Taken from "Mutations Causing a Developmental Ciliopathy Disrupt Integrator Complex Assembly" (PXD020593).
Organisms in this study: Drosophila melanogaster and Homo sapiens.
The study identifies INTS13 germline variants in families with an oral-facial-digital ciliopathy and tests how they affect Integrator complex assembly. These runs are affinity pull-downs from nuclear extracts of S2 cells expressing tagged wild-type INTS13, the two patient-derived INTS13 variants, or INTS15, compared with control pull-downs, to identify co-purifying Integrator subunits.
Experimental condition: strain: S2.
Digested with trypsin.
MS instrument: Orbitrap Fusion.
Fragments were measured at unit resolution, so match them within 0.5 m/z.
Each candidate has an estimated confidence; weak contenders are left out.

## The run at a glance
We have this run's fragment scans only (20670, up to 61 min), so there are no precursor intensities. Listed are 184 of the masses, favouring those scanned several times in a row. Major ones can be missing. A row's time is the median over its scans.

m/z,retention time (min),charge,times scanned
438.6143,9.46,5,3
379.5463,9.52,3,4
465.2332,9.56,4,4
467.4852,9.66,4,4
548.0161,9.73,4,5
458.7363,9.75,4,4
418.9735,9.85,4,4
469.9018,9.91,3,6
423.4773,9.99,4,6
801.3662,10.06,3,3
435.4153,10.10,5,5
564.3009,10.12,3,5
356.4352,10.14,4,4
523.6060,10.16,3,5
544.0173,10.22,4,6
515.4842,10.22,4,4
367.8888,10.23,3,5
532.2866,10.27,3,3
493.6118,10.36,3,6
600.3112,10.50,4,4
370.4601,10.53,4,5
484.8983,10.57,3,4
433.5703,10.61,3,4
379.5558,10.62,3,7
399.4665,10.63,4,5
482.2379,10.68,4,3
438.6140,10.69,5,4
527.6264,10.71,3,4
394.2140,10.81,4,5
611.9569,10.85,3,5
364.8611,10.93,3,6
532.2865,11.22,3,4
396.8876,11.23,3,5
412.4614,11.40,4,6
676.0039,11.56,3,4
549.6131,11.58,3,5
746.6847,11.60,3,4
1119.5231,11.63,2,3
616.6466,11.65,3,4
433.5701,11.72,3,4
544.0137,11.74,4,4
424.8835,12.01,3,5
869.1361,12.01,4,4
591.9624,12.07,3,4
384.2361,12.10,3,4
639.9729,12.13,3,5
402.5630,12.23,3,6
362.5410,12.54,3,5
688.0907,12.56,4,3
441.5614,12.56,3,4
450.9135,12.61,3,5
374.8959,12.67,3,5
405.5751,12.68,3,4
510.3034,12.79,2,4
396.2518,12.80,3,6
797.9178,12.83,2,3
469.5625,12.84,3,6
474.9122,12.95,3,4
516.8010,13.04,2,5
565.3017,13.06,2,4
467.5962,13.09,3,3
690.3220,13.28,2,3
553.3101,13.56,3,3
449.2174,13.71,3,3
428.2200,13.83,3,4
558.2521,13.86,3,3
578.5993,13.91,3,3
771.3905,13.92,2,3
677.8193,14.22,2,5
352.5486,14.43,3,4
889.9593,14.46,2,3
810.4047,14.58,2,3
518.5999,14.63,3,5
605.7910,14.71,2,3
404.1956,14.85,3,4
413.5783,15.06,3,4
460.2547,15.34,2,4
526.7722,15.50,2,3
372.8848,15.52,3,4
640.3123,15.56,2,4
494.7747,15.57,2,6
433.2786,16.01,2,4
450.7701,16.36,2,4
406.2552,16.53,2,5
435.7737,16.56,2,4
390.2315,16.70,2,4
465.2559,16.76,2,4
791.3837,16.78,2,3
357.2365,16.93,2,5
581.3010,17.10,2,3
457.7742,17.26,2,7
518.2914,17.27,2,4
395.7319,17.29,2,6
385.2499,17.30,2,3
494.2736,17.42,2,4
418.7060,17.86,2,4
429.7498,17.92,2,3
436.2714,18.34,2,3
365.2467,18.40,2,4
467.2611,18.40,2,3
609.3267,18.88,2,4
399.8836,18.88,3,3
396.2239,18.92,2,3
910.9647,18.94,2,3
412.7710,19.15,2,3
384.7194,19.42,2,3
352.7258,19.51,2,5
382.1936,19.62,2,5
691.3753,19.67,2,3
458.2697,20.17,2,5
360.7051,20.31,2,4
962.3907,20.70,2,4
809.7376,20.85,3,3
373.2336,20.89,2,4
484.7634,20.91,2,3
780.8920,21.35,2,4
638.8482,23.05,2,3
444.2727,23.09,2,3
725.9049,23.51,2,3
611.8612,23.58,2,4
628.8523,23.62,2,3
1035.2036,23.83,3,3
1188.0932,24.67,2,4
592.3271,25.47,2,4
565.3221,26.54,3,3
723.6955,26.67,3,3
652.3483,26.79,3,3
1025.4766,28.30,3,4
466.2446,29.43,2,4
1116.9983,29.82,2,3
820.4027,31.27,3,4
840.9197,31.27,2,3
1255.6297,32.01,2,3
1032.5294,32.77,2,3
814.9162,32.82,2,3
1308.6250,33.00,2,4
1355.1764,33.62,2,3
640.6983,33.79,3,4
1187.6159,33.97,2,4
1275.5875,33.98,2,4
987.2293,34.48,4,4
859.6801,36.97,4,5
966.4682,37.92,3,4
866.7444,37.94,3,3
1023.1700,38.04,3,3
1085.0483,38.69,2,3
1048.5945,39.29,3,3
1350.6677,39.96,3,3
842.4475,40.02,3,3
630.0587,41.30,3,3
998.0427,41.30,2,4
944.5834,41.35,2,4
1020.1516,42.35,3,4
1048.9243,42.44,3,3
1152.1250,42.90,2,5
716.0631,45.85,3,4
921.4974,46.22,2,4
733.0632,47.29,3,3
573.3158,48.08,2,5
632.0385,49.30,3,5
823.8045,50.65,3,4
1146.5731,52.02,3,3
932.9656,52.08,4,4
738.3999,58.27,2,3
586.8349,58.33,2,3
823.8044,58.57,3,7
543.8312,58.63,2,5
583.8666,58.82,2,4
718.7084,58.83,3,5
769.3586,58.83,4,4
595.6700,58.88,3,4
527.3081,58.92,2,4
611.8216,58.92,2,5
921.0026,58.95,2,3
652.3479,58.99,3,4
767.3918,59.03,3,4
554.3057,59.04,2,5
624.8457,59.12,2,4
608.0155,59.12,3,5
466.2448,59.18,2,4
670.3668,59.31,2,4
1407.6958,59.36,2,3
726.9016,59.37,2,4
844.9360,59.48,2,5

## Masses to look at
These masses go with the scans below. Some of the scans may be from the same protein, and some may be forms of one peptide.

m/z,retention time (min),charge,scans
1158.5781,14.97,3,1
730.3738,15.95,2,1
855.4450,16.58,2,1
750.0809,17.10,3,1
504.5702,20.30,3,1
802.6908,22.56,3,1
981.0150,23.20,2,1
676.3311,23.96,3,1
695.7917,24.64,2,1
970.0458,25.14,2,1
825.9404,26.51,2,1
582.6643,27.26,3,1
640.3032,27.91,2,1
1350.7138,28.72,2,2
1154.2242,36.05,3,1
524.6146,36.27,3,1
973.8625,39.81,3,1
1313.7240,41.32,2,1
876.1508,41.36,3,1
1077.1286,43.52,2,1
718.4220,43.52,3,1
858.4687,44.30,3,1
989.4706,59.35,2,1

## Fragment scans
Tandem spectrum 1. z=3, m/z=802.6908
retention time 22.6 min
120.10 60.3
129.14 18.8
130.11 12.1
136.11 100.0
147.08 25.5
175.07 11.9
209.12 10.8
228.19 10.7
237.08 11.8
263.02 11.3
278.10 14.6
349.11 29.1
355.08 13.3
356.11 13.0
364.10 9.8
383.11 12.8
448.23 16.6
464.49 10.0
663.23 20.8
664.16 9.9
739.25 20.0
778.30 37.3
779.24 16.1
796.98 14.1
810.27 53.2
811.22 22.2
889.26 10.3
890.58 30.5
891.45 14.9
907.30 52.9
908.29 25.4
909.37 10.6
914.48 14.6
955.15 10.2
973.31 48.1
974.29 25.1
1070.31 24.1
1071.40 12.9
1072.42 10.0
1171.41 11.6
Peak identities:
y1: 147.08
y2: 278.10
y3: 349.11
y3 2+: 175.07
y4: 448.23
y6: 663.23
y7: 778.30
y8: 907.30
y9: 1070.31
y10: 1171.41
b8: 739.25
b9: 810.27
b10: 973.31
y8-H2O: 889.26
precursor-H2O 3+: 796.98
immonium F: 120.10
immonium Y: 136.11
y6 isotope: 664.16
y7 isotope: 779.24
b9 isotope: 811.22
y8 isotope: 908.29
b10 isotope: 974.29
y9 isotope: 1071.40
First choice: GLHSGTADAYFDTYEDSQVAMK (0.99)
Source protein: Glorund, isoform D (glo, A0ACD4DAT6)

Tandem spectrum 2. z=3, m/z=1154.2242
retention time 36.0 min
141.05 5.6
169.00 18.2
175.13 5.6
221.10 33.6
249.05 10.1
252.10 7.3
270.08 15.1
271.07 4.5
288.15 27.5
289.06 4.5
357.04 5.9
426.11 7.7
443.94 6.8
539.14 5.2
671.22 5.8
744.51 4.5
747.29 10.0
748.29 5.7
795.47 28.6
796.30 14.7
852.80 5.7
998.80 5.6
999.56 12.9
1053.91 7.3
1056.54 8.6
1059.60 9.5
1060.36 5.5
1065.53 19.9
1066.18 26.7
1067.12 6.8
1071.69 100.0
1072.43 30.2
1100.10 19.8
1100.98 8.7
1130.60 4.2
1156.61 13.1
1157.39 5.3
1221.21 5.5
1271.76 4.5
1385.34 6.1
Peak identities:
y1: 175.13
y2: 288.15
y6: 747.29
y13 2+: 795.47
y14 2+: 852.80
y16 2+: 998.80
y18 2+: 1100.10
y19 2+: 1156.61
y20 2+: 1221.21
y21 2+: 1271.76
y23 2+: 1385.34
y28 3+: 1071.69
b2: 249.05
y2-H2O: 270.08
a2: 221.10
y6 isotope: 748.29
First choice: TFPATSSLNTEISDYEDTRPIFIDMVNDLR (0.90)
Source protein: Negative elongation factor A (Nelf-A, Q86NP2)

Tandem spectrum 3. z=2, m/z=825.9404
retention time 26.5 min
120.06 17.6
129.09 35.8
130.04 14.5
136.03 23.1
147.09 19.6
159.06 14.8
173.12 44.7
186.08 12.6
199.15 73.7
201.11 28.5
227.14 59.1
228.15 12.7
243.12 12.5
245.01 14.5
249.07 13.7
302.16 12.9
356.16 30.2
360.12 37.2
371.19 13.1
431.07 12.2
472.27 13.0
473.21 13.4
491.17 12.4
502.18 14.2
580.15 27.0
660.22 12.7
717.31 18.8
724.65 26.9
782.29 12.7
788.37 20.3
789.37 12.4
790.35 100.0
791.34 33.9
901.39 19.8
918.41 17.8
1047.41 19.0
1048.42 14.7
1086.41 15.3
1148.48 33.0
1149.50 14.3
Peak identities:
y1: 147.09
y4: 360.12
y6: 580.15
y8: 790.35
y9: 918.41
y10: 1047.41
y11: 1148.48
b2: 227.14
b3: 356.16
y1-H2O: 129.09
y2-NH3: 201.11
y9-NH3: 901.39
a2: 199.15
immonium F: 120.06
immonium Y: 136.03
y8 isotope: 791.34
y10 isotope: 1048.42
y11 isotope: 1149.50
First choice: LIEFTEQPLGYAAAK (0.99)
Source protein: Negative elongation factor A (Nelf-A, Q86NP2)

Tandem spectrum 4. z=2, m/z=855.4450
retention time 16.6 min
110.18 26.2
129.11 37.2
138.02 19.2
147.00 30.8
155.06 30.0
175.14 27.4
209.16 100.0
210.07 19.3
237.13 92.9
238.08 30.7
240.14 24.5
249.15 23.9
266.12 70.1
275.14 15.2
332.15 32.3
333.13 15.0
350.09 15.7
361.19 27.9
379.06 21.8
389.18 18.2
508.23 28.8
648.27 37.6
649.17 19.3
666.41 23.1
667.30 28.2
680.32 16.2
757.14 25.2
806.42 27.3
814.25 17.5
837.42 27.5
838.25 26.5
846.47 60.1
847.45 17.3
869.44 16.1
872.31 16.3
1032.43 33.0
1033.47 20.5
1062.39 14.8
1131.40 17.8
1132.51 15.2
Peak identities:
y1: 147.00
y2: 275.14
y3: 389.18
y6: 648.27
y12 2+: 666.41
b2: 266.12
b3: 379.06
b4: 508.23
b9: 1062.39
y1-H2O: 129.11
y8-NH3: 872.31
b2-NH3: 249.15
b3-H2O: 361.19
a6: 680.32
precursor-H2O 2+: 846.47
y6 isotope: 649.17
First choice: HQIEAELQISATNQK (0.99)
Source protein: RE23139p1 (CG32920, Q9VEC8)

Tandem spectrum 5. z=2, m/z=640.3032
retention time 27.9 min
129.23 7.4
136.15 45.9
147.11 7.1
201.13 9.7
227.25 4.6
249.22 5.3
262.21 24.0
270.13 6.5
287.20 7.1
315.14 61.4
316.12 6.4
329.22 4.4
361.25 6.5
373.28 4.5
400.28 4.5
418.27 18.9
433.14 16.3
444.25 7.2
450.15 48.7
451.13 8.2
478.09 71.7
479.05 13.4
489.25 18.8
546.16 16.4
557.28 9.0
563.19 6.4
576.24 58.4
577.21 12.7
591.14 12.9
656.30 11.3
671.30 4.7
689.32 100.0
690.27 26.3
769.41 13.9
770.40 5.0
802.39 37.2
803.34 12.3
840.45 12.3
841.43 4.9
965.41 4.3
Peak identities:
y1: 147.11
y2: 262.21
y3: 361.25
y4: 418.27
y5: 489.25
y6: 576.24
y7: 689.32
y8: 802.39
y9: 965.41
b2: 201.13
b3: 315.14
b4: 478.09
b5: 591.14
y4-H2O: 400.28
y7-H2O: 671.30
a3: 287.20
a4: 450.15
a5: 563.19
immonium Y: 136.15
b4 isotope: 479.05
y6 isotope: 577.21
y7 isotope: 690.27
y8 isotope: 803.34
First choice: C[+39.9949]GNYILSAGVDK (0.75) / other (0.25)
Source protein: F-box-like/WD repeat-containing protein ebi (ebi, Q95RJ9), if the peptide is right

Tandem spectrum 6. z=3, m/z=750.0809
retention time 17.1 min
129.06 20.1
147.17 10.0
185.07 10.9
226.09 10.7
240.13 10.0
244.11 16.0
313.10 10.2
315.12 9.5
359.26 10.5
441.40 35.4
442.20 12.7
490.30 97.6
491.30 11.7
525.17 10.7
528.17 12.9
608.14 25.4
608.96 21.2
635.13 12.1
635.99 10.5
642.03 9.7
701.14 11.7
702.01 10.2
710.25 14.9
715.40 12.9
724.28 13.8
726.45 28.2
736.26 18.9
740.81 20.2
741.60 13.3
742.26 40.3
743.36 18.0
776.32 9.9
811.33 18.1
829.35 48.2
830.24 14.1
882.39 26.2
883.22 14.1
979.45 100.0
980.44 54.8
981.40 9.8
Peak identities:
y1: 147.17
y2: 244.11
y3: 315.12
y8: 882.39
y9: 979.45
y9 2+: 490.30
y13 2+: 710.25
b7: 742.26
b8: 829.35
b12 2+: 635.13
y2-H2O: 226.09
b2-NH3: 240.13
b5-NH3: 525.17
b8-H2O: 811.33
b2 2+ or y1-H2O: 129.06
b7-H2O or b14-NH3 2+: 724.28
b7 isotope: 743.36
b8 isotope: 830.24
y8 isotope: 883.22
y9 isotope: 980.44
First choice: KQLTATVSPSQQPPQLQTAPK (0.90)
Source protein: RE49814p (CG18004-RA, C6SV52)

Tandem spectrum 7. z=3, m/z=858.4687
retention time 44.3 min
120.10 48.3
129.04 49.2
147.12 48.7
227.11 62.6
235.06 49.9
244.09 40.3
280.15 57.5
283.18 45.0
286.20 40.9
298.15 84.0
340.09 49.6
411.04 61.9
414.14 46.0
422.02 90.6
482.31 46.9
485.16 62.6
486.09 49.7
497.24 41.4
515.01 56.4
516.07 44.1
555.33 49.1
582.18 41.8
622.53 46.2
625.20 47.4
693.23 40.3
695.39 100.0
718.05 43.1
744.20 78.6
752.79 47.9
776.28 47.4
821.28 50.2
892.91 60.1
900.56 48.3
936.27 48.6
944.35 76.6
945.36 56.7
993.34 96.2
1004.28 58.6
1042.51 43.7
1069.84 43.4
Peak identities:
y1: 147.12
y4: 485.16
y19 2+: 1069.84
b2: 235.06
b13 2+: 693.23
y1-H2O: 129.04
y8 or b9: 944.35
First choice: AYEAGIILLNTILMLSEQDPQLK (0.90)
Source protein: E3 ubiquitin-protein ligase hyd (hyd, P51592)

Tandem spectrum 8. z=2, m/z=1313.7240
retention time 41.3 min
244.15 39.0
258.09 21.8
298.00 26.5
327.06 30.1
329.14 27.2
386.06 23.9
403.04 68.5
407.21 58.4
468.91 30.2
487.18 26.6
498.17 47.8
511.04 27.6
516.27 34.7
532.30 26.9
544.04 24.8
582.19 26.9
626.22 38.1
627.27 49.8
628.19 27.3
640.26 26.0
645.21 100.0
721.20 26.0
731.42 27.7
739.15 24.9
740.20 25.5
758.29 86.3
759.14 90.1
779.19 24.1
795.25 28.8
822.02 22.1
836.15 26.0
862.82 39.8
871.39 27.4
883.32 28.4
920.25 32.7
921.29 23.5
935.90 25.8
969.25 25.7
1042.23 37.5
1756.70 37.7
Peak identities:
y8: 920.25
y14 2+: 779.19
b4: 403.04
b5: 516.27
b7: 758.29
b8: 871.39
b4-NH3: 386.06
b5-H2O: 498.17
b7-H2O: 740.20
a3: 244.15
y8 isotope: 921.29
First choice: ITGMLLEIPTPQLLSVISSDETLR (0.85) / other (0.15)
Source protein: E3 ubiquitin-protein ligase hyd (hyd, P51592)

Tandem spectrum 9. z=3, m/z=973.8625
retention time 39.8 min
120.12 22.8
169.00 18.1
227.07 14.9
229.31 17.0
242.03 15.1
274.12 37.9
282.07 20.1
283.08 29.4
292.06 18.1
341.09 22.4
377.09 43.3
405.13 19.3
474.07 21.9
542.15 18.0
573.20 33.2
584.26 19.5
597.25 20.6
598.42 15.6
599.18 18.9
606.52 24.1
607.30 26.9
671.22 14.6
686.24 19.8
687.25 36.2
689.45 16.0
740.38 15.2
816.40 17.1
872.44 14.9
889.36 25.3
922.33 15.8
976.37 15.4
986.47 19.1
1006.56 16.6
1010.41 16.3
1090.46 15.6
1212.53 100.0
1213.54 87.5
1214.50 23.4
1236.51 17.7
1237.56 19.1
Peak identities:
y2: 274.12
y4: 474.07
y6: 686.24
y7: 872.44
y8: 986.47
y10: 1212.53
b3: 292.06
b4: 405.13
b7: 687.25
b10: 1010.41
a4: 377.09
y5 or b6: 573.20
y10 isotope: 1213.54
First choice: FSGLPANPLLTQQLQVPENWLVEAVR (0.90)
Source protein: UDP-glucose:glycoprotein glucosyltransferase (Uggt, Q09332)

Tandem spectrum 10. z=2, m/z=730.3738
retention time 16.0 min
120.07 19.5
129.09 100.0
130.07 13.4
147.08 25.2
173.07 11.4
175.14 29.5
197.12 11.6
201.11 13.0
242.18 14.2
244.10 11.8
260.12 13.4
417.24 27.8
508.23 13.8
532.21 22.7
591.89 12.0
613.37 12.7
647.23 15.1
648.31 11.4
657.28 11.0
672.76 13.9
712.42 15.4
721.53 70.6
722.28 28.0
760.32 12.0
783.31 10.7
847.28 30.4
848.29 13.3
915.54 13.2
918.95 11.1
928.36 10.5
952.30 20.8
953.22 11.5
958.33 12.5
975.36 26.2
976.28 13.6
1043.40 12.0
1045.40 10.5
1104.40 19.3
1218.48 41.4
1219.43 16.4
Peak identities:
y1: 175.14
y3: 417.24
y4: 532.21
y5: 647.23
y6: 760.32
y7: 847.28
y8: 975.36
y9: 1104.40
y10: 1218.48
b2: 242.18
b5: 613.37
b8: 928.36
b9: 1043.40
y8-NH3: 958.33
precursor-H2O 2+: 721.53
y7 isotope: 848.29
y8 isotope: 976.28
y10 isotope: 1219.43
First choice: KINEQSLDDLER (0.99)
Source protein: RE23139p1 (CG32920, Q9VEC8)

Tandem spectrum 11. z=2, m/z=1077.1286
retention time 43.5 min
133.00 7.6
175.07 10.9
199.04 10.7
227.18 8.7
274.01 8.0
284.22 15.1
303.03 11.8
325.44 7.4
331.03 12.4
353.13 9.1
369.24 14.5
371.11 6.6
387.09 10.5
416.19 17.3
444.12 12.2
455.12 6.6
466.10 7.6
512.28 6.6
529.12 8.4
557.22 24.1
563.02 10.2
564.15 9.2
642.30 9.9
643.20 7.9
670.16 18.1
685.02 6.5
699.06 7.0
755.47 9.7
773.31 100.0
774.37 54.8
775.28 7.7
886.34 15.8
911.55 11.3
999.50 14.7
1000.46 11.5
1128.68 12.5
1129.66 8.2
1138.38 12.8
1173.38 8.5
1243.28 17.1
Peak identities:
y1: 175.07
y2: 303.03
y3: 416.19
y4: 563.02
y6: 773.31
y7: 886.34
y8: 999.50
y9: 1128.68
b2: 227.18
b3: 284.22
b5: 557.22
b6: 670.16
b8: 911.55
a2: 199.04
a4: 369.24
a5: 529.12
a6: 642.30
a7 or y6-H2O: 755.47
y6 isotope: 774.37
y8 isotope: 1000.46
y9 isotope: 1129.66
First choice: LIGLC[+57.0215]LLQNELLPLFLQR (0.99)
Source protein: E3 ubiquitin-protein ligase hyd (hyd, P51592)

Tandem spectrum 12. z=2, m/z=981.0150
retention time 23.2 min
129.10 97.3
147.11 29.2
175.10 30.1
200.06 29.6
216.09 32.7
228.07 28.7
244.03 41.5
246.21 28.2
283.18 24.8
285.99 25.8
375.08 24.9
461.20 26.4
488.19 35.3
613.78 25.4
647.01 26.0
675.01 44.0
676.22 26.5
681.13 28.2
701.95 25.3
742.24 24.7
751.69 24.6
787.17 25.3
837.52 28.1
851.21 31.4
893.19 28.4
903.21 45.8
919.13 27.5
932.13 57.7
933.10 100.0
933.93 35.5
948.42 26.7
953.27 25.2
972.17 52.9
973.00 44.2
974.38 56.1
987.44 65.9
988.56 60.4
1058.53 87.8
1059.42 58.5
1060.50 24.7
Peak identities:
y1: 147.11
y2: 246.21
y3: 375.08
y4: 488.19
y9: 987.44
y10: 1058.53
b4: 461.20
b6: 675.01
b8: 903.21
b9: 974.38
y1-H2O: 129.10
y2-H2O: 228.07
b3-H2O: 283.18
b7-NH3: 787.17
precursor-H2O 2+: 972.17
y10 isotope: 1059.42
First choice: GKDC[+57.0215]TIEVAPTSTILEVK (0.99)
Source protein: RE23139p1 (CG32920, Q9VEC8)

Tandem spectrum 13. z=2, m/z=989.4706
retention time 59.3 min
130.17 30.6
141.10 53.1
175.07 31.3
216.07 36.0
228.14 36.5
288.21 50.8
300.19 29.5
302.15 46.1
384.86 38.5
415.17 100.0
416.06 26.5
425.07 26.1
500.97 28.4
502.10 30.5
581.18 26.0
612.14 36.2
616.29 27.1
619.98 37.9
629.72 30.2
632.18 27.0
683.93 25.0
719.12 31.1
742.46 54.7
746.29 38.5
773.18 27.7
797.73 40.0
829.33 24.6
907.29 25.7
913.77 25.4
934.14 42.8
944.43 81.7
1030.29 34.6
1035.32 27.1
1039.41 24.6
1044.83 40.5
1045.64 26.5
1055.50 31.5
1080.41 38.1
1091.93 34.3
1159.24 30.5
Peak identities:
y1: 175.07
y2: 288.21
y6: 742.46
y7: 829.33
y8: 944.43
b2: 300.19
b3: 415.17
y11 2+ or b5-NH3: 616.29
b3 isotope: 416.06
First choice: IWDMSDANTN[+0.9840]SNQLVLR (0.75) / IWDMSDAN[+0.9840]TNSNQLVLR (0.20)
Too few site-determining ions to place the modification firmly.
Source protein: F-box-like/WD repeat-containing protein ebi (ebi, Q95RJ9)

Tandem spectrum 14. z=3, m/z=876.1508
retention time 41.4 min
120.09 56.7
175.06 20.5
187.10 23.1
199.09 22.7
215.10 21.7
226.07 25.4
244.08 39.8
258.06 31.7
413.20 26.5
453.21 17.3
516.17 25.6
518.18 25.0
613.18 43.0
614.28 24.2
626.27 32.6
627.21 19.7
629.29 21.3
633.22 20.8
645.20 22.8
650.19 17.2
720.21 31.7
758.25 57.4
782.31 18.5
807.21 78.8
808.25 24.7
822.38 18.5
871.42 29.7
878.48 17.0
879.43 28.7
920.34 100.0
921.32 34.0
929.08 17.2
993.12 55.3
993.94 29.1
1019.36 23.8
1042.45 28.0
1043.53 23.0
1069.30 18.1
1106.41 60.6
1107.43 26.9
The same neutral mass as scan 8, at another charge and at about the same time. Shared peaks include scan 8's b5, b7, b8 and y8.
Peak identities:
y1: 175.06
y4: 518.18
y5: 633.22
y6: 720.21
y7: 807.21
y8: 920.34
y9: 1019.36
y10: 1106.41
y16 2+: 878.48
b2: 215.10
b5: 516.17
b6: 629.29
b7: 758.25
b8: 871.42
a2: 187.10
a3: 244.08
y7 isotope: 808.25
y8 isotope: 921.32
y10 isotope: 1107.43
First choice: ITGMLLEIPTPQLLSVISSDETLR (0.99)
Source protein: E3 ubiquitin-protein ligase hyd (hyd, P51592)

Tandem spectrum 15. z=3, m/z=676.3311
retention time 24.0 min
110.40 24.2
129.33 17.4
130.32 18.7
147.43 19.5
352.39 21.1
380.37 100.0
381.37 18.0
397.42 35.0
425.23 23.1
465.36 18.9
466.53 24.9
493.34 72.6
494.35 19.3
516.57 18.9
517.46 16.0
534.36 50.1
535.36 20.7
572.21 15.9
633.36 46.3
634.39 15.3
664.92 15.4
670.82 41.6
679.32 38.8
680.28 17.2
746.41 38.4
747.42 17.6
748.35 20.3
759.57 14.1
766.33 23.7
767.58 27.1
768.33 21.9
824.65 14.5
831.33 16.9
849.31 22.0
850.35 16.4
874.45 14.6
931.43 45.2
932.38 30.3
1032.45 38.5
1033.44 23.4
Peak identities:
y3: 397.42
y4: 534.36
y5: 633.36
y6: 746.41
y7: 874.45
y8: 931.43
y8 2+: 466.53
y9: 1032.45
y13 2+: 768.33
y14 2+: 824.65
b3: 380.37
b4: 493.34
b5: 679.32
b6: 766.33
b6-H2O: 748.35
b7-H2O: 849.31
b3 isotope: 381.37
b4 isotope: 494.35
y4 isotope: 535.36
y5 isotope: 634.39
b5 isotope: 680.28
y8 isotope: 932.38
y9 isotope: 1033.44
First choice: C[+39.9949]VHIWSTQTGQLVHSYK (0.70) / other (0.30)
Source protein: F-box-like/WD repeat-containing protein ebi (ebi, Q95RJ9), if the peptide is right

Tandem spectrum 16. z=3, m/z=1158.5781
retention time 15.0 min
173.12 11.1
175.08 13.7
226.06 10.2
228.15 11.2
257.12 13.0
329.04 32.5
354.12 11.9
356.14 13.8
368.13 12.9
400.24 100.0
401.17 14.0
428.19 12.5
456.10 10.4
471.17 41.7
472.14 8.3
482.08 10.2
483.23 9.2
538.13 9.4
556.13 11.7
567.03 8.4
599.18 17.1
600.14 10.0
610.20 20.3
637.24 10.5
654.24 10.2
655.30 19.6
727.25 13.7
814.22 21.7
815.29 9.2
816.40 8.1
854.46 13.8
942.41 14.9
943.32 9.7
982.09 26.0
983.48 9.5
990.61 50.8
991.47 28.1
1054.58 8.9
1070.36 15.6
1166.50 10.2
Peak identities:
y1: 175.08
y3: 400.24
y4: 471.17
y5: 599.18
y6: 727.25
y7: 814.22
y8: 942.41
y9: 1070.36
y17 2+: 990.61
y18 2+: 1054.58
b3: 329.04
b4: 428.19
b5: 556.13
b6: 655.30
b8: 854.46
b5-H2O: 538.13
b6-H2O: 637.24
a2: 173.12
y3 isotope: 401.17
y4 isotope: 472.14
y7 isotope: 815.29
y8 isotope: 943.32
First choice: TVQVQVQAQQQQQPQQQQATQQQSQQAPQR (0.99)
Source protein: Negative elongation factor A (Nelf-A, Q86NP2)

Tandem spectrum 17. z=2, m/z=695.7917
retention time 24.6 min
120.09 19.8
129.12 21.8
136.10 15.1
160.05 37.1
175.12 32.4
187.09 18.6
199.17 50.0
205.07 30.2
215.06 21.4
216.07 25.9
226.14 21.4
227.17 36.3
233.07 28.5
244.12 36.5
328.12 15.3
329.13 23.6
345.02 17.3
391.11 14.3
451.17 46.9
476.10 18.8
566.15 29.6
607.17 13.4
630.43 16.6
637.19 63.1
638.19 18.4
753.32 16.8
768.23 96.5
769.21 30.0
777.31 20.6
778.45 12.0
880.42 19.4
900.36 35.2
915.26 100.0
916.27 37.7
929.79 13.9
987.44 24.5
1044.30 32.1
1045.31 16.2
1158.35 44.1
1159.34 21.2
Peak identities:
y1: 175.12
y3: 451.17
y4: 566.15
y5: 637.19
y6: 768.23
y7: 915.26
y8: 1044.30
y9: 1158.35
y10 2+: 630.43
b2: 233.07
b4: 476.10
b2-H2O: 215.06
b3-H2O: 329.13
a2: 205.07
immonium F: 120.09
y5 isotope: 638.19
y6 isotope: 769.21
y7 isotope: 916.27
y8 isotope: 1045.31
y9 isotope: 1159.34
First choice: MTNEFMADFER (0.99)
Source protein: RE23139p1 (CG32920, Q9VEC8)

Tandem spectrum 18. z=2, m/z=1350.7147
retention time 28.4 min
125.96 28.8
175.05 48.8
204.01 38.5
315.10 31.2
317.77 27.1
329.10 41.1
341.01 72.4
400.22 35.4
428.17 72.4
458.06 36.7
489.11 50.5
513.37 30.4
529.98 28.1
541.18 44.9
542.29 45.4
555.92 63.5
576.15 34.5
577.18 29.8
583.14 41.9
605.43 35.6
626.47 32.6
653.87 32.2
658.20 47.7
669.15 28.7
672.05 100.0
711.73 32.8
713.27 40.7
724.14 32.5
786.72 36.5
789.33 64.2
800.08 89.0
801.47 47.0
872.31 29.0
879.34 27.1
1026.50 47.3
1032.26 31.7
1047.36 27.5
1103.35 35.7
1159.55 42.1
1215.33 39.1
Peak identities:
y2: 204.01
y5: 489.11
y6: 576.15
y8: 789.33
y12: 1159.55
b3: 329.10
b4: 428.17
b5: 541.18
b8-H2O: 879.34
First choice: LSQVLMQPTAAVGTSGVSALNVSPTSGK (0.90)
Source protein: Negative elongation factor A (Nelf-A, Q86NP2)

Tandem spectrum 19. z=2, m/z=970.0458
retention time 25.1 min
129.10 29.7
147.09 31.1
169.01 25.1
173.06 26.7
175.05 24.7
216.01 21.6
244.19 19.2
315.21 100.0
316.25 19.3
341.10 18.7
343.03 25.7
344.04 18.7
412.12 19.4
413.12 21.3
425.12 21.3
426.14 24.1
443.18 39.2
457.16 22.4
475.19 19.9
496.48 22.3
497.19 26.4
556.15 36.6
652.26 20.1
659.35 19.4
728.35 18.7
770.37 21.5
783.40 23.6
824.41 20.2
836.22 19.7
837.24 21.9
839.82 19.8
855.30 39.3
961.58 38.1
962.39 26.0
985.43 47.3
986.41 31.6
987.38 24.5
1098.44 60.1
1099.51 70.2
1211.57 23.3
Peak identities:
y1: 147.09
y3: 315.21
y4: 443.18
y5: 556.15
y7: 770.37
y9: 985.43
y10: 1098.44
y11: 1211.57
b2: 173.06
b5: 475.19
b8: 728.35
y1-H2O: 129.10
y4-H2O: 425.12
y4-NH3: 426.14
y6-NH3: 652.26
b5-H2O: 457.16
b9-NH3 or y16-H2O 2+: 824.41
y9 isotope: 986.41
First choice: TATNSGPVIISQTIIQPAK (0.99)
Source protein: Negative elongation factor A (Nelf-A, Q86NP2)

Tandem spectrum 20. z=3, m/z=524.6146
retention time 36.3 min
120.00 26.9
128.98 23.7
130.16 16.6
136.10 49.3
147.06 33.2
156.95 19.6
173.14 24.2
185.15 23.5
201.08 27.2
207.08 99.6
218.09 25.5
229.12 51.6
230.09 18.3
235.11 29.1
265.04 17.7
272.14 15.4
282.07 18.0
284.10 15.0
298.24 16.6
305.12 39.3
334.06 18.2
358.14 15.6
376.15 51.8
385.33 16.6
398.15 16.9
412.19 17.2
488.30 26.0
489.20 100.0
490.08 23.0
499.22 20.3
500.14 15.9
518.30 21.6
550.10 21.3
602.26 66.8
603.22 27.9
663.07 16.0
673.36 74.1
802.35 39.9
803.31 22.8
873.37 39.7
Peak identities:
y1: 147.06
y2: 218.09
y3: 305.12
y4: 376.15
y5: 489.20
y6: 602.26
y7: 673.36
y8: 802.35
y9: 873.37
b2: 235.11
b3: 398.15
b4: 499.22
y1-H2O: 128.98
y2-NH3: 201.08
y4-H2O: 358.14
a2: 207.08
immonium F: 120.00
immonium Y: 136.10
y5 isotope: 490.08
y6 isotope: 603.22
y8 isotope: 803.31
First choice: SFYTSIAEALLASAK (0.99)
Source protein: E3 ubiquitin-protein ligase hyd (hyd, P51592)

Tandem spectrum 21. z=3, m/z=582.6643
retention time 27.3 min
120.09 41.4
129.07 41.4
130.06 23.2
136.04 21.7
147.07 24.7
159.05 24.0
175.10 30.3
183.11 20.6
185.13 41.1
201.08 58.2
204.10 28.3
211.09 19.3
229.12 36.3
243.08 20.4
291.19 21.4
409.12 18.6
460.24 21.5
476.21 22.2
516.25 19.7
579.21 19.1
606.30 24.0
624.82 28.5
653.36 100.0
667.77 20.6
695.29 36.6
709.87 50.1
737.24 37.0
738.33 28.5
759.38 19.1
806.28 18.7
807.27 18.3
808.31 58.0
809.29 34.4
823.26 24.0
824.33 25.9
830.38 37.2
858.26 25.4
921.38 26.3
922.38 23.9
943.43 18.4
Peak identities:
y1: 147.07
y2: 204.10
y8: 830.38
y9: 943.43
y12 2+: 624.82
y13 2+: 653.36
y14 2+: 709.87
y15 2+: 759.38
b2: 229.12
y1-H2O: 129.07
b2-H2O: 211.09
a2: 201.08
First choice: EVVIGPAHIGVLLEDGK (0.99)
Source protein: E3 ubiquitin-protein ligase hyd (hyd, P51592)

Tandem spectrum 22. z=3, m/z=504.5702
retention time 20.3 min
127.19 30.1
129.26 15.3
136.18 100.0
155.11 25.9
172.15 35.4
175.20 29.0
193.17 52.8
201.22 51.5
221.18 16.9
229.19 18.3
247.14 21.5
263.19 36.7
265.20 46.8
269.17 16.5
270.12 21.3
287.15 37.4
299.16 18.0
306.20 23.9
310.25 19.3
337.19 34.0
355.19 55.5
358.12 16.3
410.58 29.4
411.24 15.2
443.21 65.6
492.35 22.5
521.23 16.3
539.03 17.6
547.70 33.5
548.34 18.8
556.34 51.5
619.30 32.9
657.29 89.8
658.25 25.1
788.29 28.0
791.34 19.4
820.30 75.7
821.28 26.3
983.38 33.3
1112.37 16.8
Peak identities:
y1: 175.20
y2: 306.20
y3: 443.21
y4: 556.34
y5: 657.29
y6: 820.30
y6 2+: 410.58
y7: 983.38
y7 2+: 492.35
b2: 172.15
b3: 287.15
b5 2+: 265.20
b2-NH3: 155.11
b3-H2O: 269.17
b3-NH3: 270.12
immonium Y: 136.18
y5 isotope: 658.25
y6 isotope: 821.28
First choice: GNDIEYYTIHMR (0.99)
Source protein: Glorund, isoform D (glo, A0ACD4DAT6)

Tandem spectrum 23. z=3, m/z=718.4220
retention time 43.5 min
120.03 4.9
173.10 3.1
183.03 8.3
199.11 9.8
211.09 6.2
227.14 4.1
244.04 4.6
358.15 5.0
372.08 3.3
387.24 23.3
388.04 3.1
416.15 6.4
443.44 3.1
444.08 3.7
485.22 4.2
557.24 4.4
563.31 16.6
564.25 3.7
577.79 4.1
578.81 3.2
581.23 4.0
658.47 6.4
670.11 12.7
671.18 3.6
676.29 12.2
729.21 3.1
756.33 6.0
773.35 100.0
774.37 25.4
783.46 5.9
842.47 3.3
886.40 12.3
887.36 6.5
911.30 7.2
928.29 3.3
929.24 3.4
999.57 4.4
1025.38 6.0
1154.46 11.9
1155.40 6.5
The same neutral mass as scan 11, in a different charge state and at about the same time. The peaks in common include scan 11's b5, b6, b8, y3, y4, y6, y7 and y8.
Peak identities:
y3: 416.15
y4: 563.31
y5: 676.29
y6: 773.35
y6 2+: 387.24
y7: 886.40
y8: 999.57
b2: 227.14
b5: 557.24
b6: 670.11
b7: 783.46
b8: 911.30
b9: 1025.38
b10: 1154.46
b10 2+: 577.79
y6-NH3: 756.33
a2: 199.11
immonium F: 120.03
y4 isotope: 564.25
b6 isotope: 671.18
y6 isotope: 774.37
y7 isotope: 887.36
b10 isotope: 1155.40
First choice: LIGLC[+57.0215]LLQNELLPLFLQR (0.99)
Source protein: E3 ubiquitin-protein ligase hyd (hyd, P51592)

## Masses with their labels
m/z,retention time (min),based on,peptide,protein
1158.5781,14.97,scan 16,TVQVQVQAQQQQQPQQQQATQQQSQQAPQR,Nelf-A
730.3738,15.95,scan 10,KINEQSLDDLER,RE23139p1 (Q9VEC8)
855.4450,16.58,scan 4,HQIEAELQISATNQK,RE23139p1 (Q9VEC8)
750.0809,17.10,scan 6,KQLTATVSPSQQPPQLQTAPK,RE49814p (C6SV52)
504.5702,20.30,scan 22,GNDIEYYTIHMR,glo
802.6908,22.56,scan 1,GLHSGTADAYFDTYEDSQVAMK,glo
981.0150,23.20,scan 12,GKDC[+57.0215]TIEVAPTSTILEVK,RE23139p1 (Q9VEC8)
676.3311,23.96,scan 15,C[+39.9949]VHIWSTQTGQLVHSYK (uncertain),"ebi, if the peptide is right"
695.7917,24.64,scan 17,MTNEFMADFER,RE23139p1 (Q9VEC8)
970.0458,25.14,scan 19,TATNSGPVIISQTIIQPAK,Nelf-A
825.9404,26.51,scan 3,LIEFTEQPLGYAAAK,Nelf-A
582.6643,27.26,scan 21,EVVIGPAHIGVLLEDGK,hyd
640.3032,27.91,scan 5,C[+39.9949]GNYILSAGVDK (uncertain),"ebi, if the peptide is right"
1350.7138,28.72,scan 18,LSQVLMQPTAAVGTSGVSALNVSPTSGK,Nelf-A
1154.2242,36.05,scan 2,TFPATSSLNTEISDYEDTRPIFIDMVNDLR,Nelf-A
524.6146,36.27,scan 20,SFYTSIAEALLASAK,hyd
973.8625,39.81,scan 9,FSGLPANPLLTQQLQVPENWLVEAVR,Uggt
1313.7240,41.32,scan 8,ITGMLLEIPTPQLLSVISSDETLR,hyd
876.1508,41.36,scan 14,ITGMLLEIPTPQLLSVISSDETLR,hyd
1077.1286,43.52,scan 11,LIGLC[+57.0215]LLQNELLPLFLQR,hyd
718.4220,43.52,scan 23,LIGLC[+57.0215]LLQNELLPLFLQR,hyd
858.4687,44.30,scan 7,AYEAGIILLNTILMLSEQDPQLK,hyd
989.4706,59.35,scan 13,IWDMSDANTN[+0.9840]SNQLVLR (site uncertain),ebi

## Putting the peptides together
- Scans 1 and 22: 2 peptides of Glorund, isoform D (glo, A0ACD4DAT6). These scans cover residues 475-486 and 517-538 of its 586 residues.
- Scans 2, 3, 16, 18 and 19: 5 peptides of Negative elongation factor A (Nelf-A, Q86NP2). These scans cover residues 99-128, 258-272, 657-675, 887-914 and 1121-1150 of its 1251 residues.
- Scans 4, 10, 12 and 17: 4 peptides of RE23139p1 (CG32920, Q9VEC8). These scans cover residues 10-42 and 97-119 of its 130 residues.
- Scans 7, 8, 11, 14, 20, 21 and 23: 5 peptides of E3 ubiquitin-protein ligase hyd (hyd, P51592). These scans cover residues 49-65, 1172-1194, 2399-2413, 2523-2546 and 2621-2638 of its 2885 residues.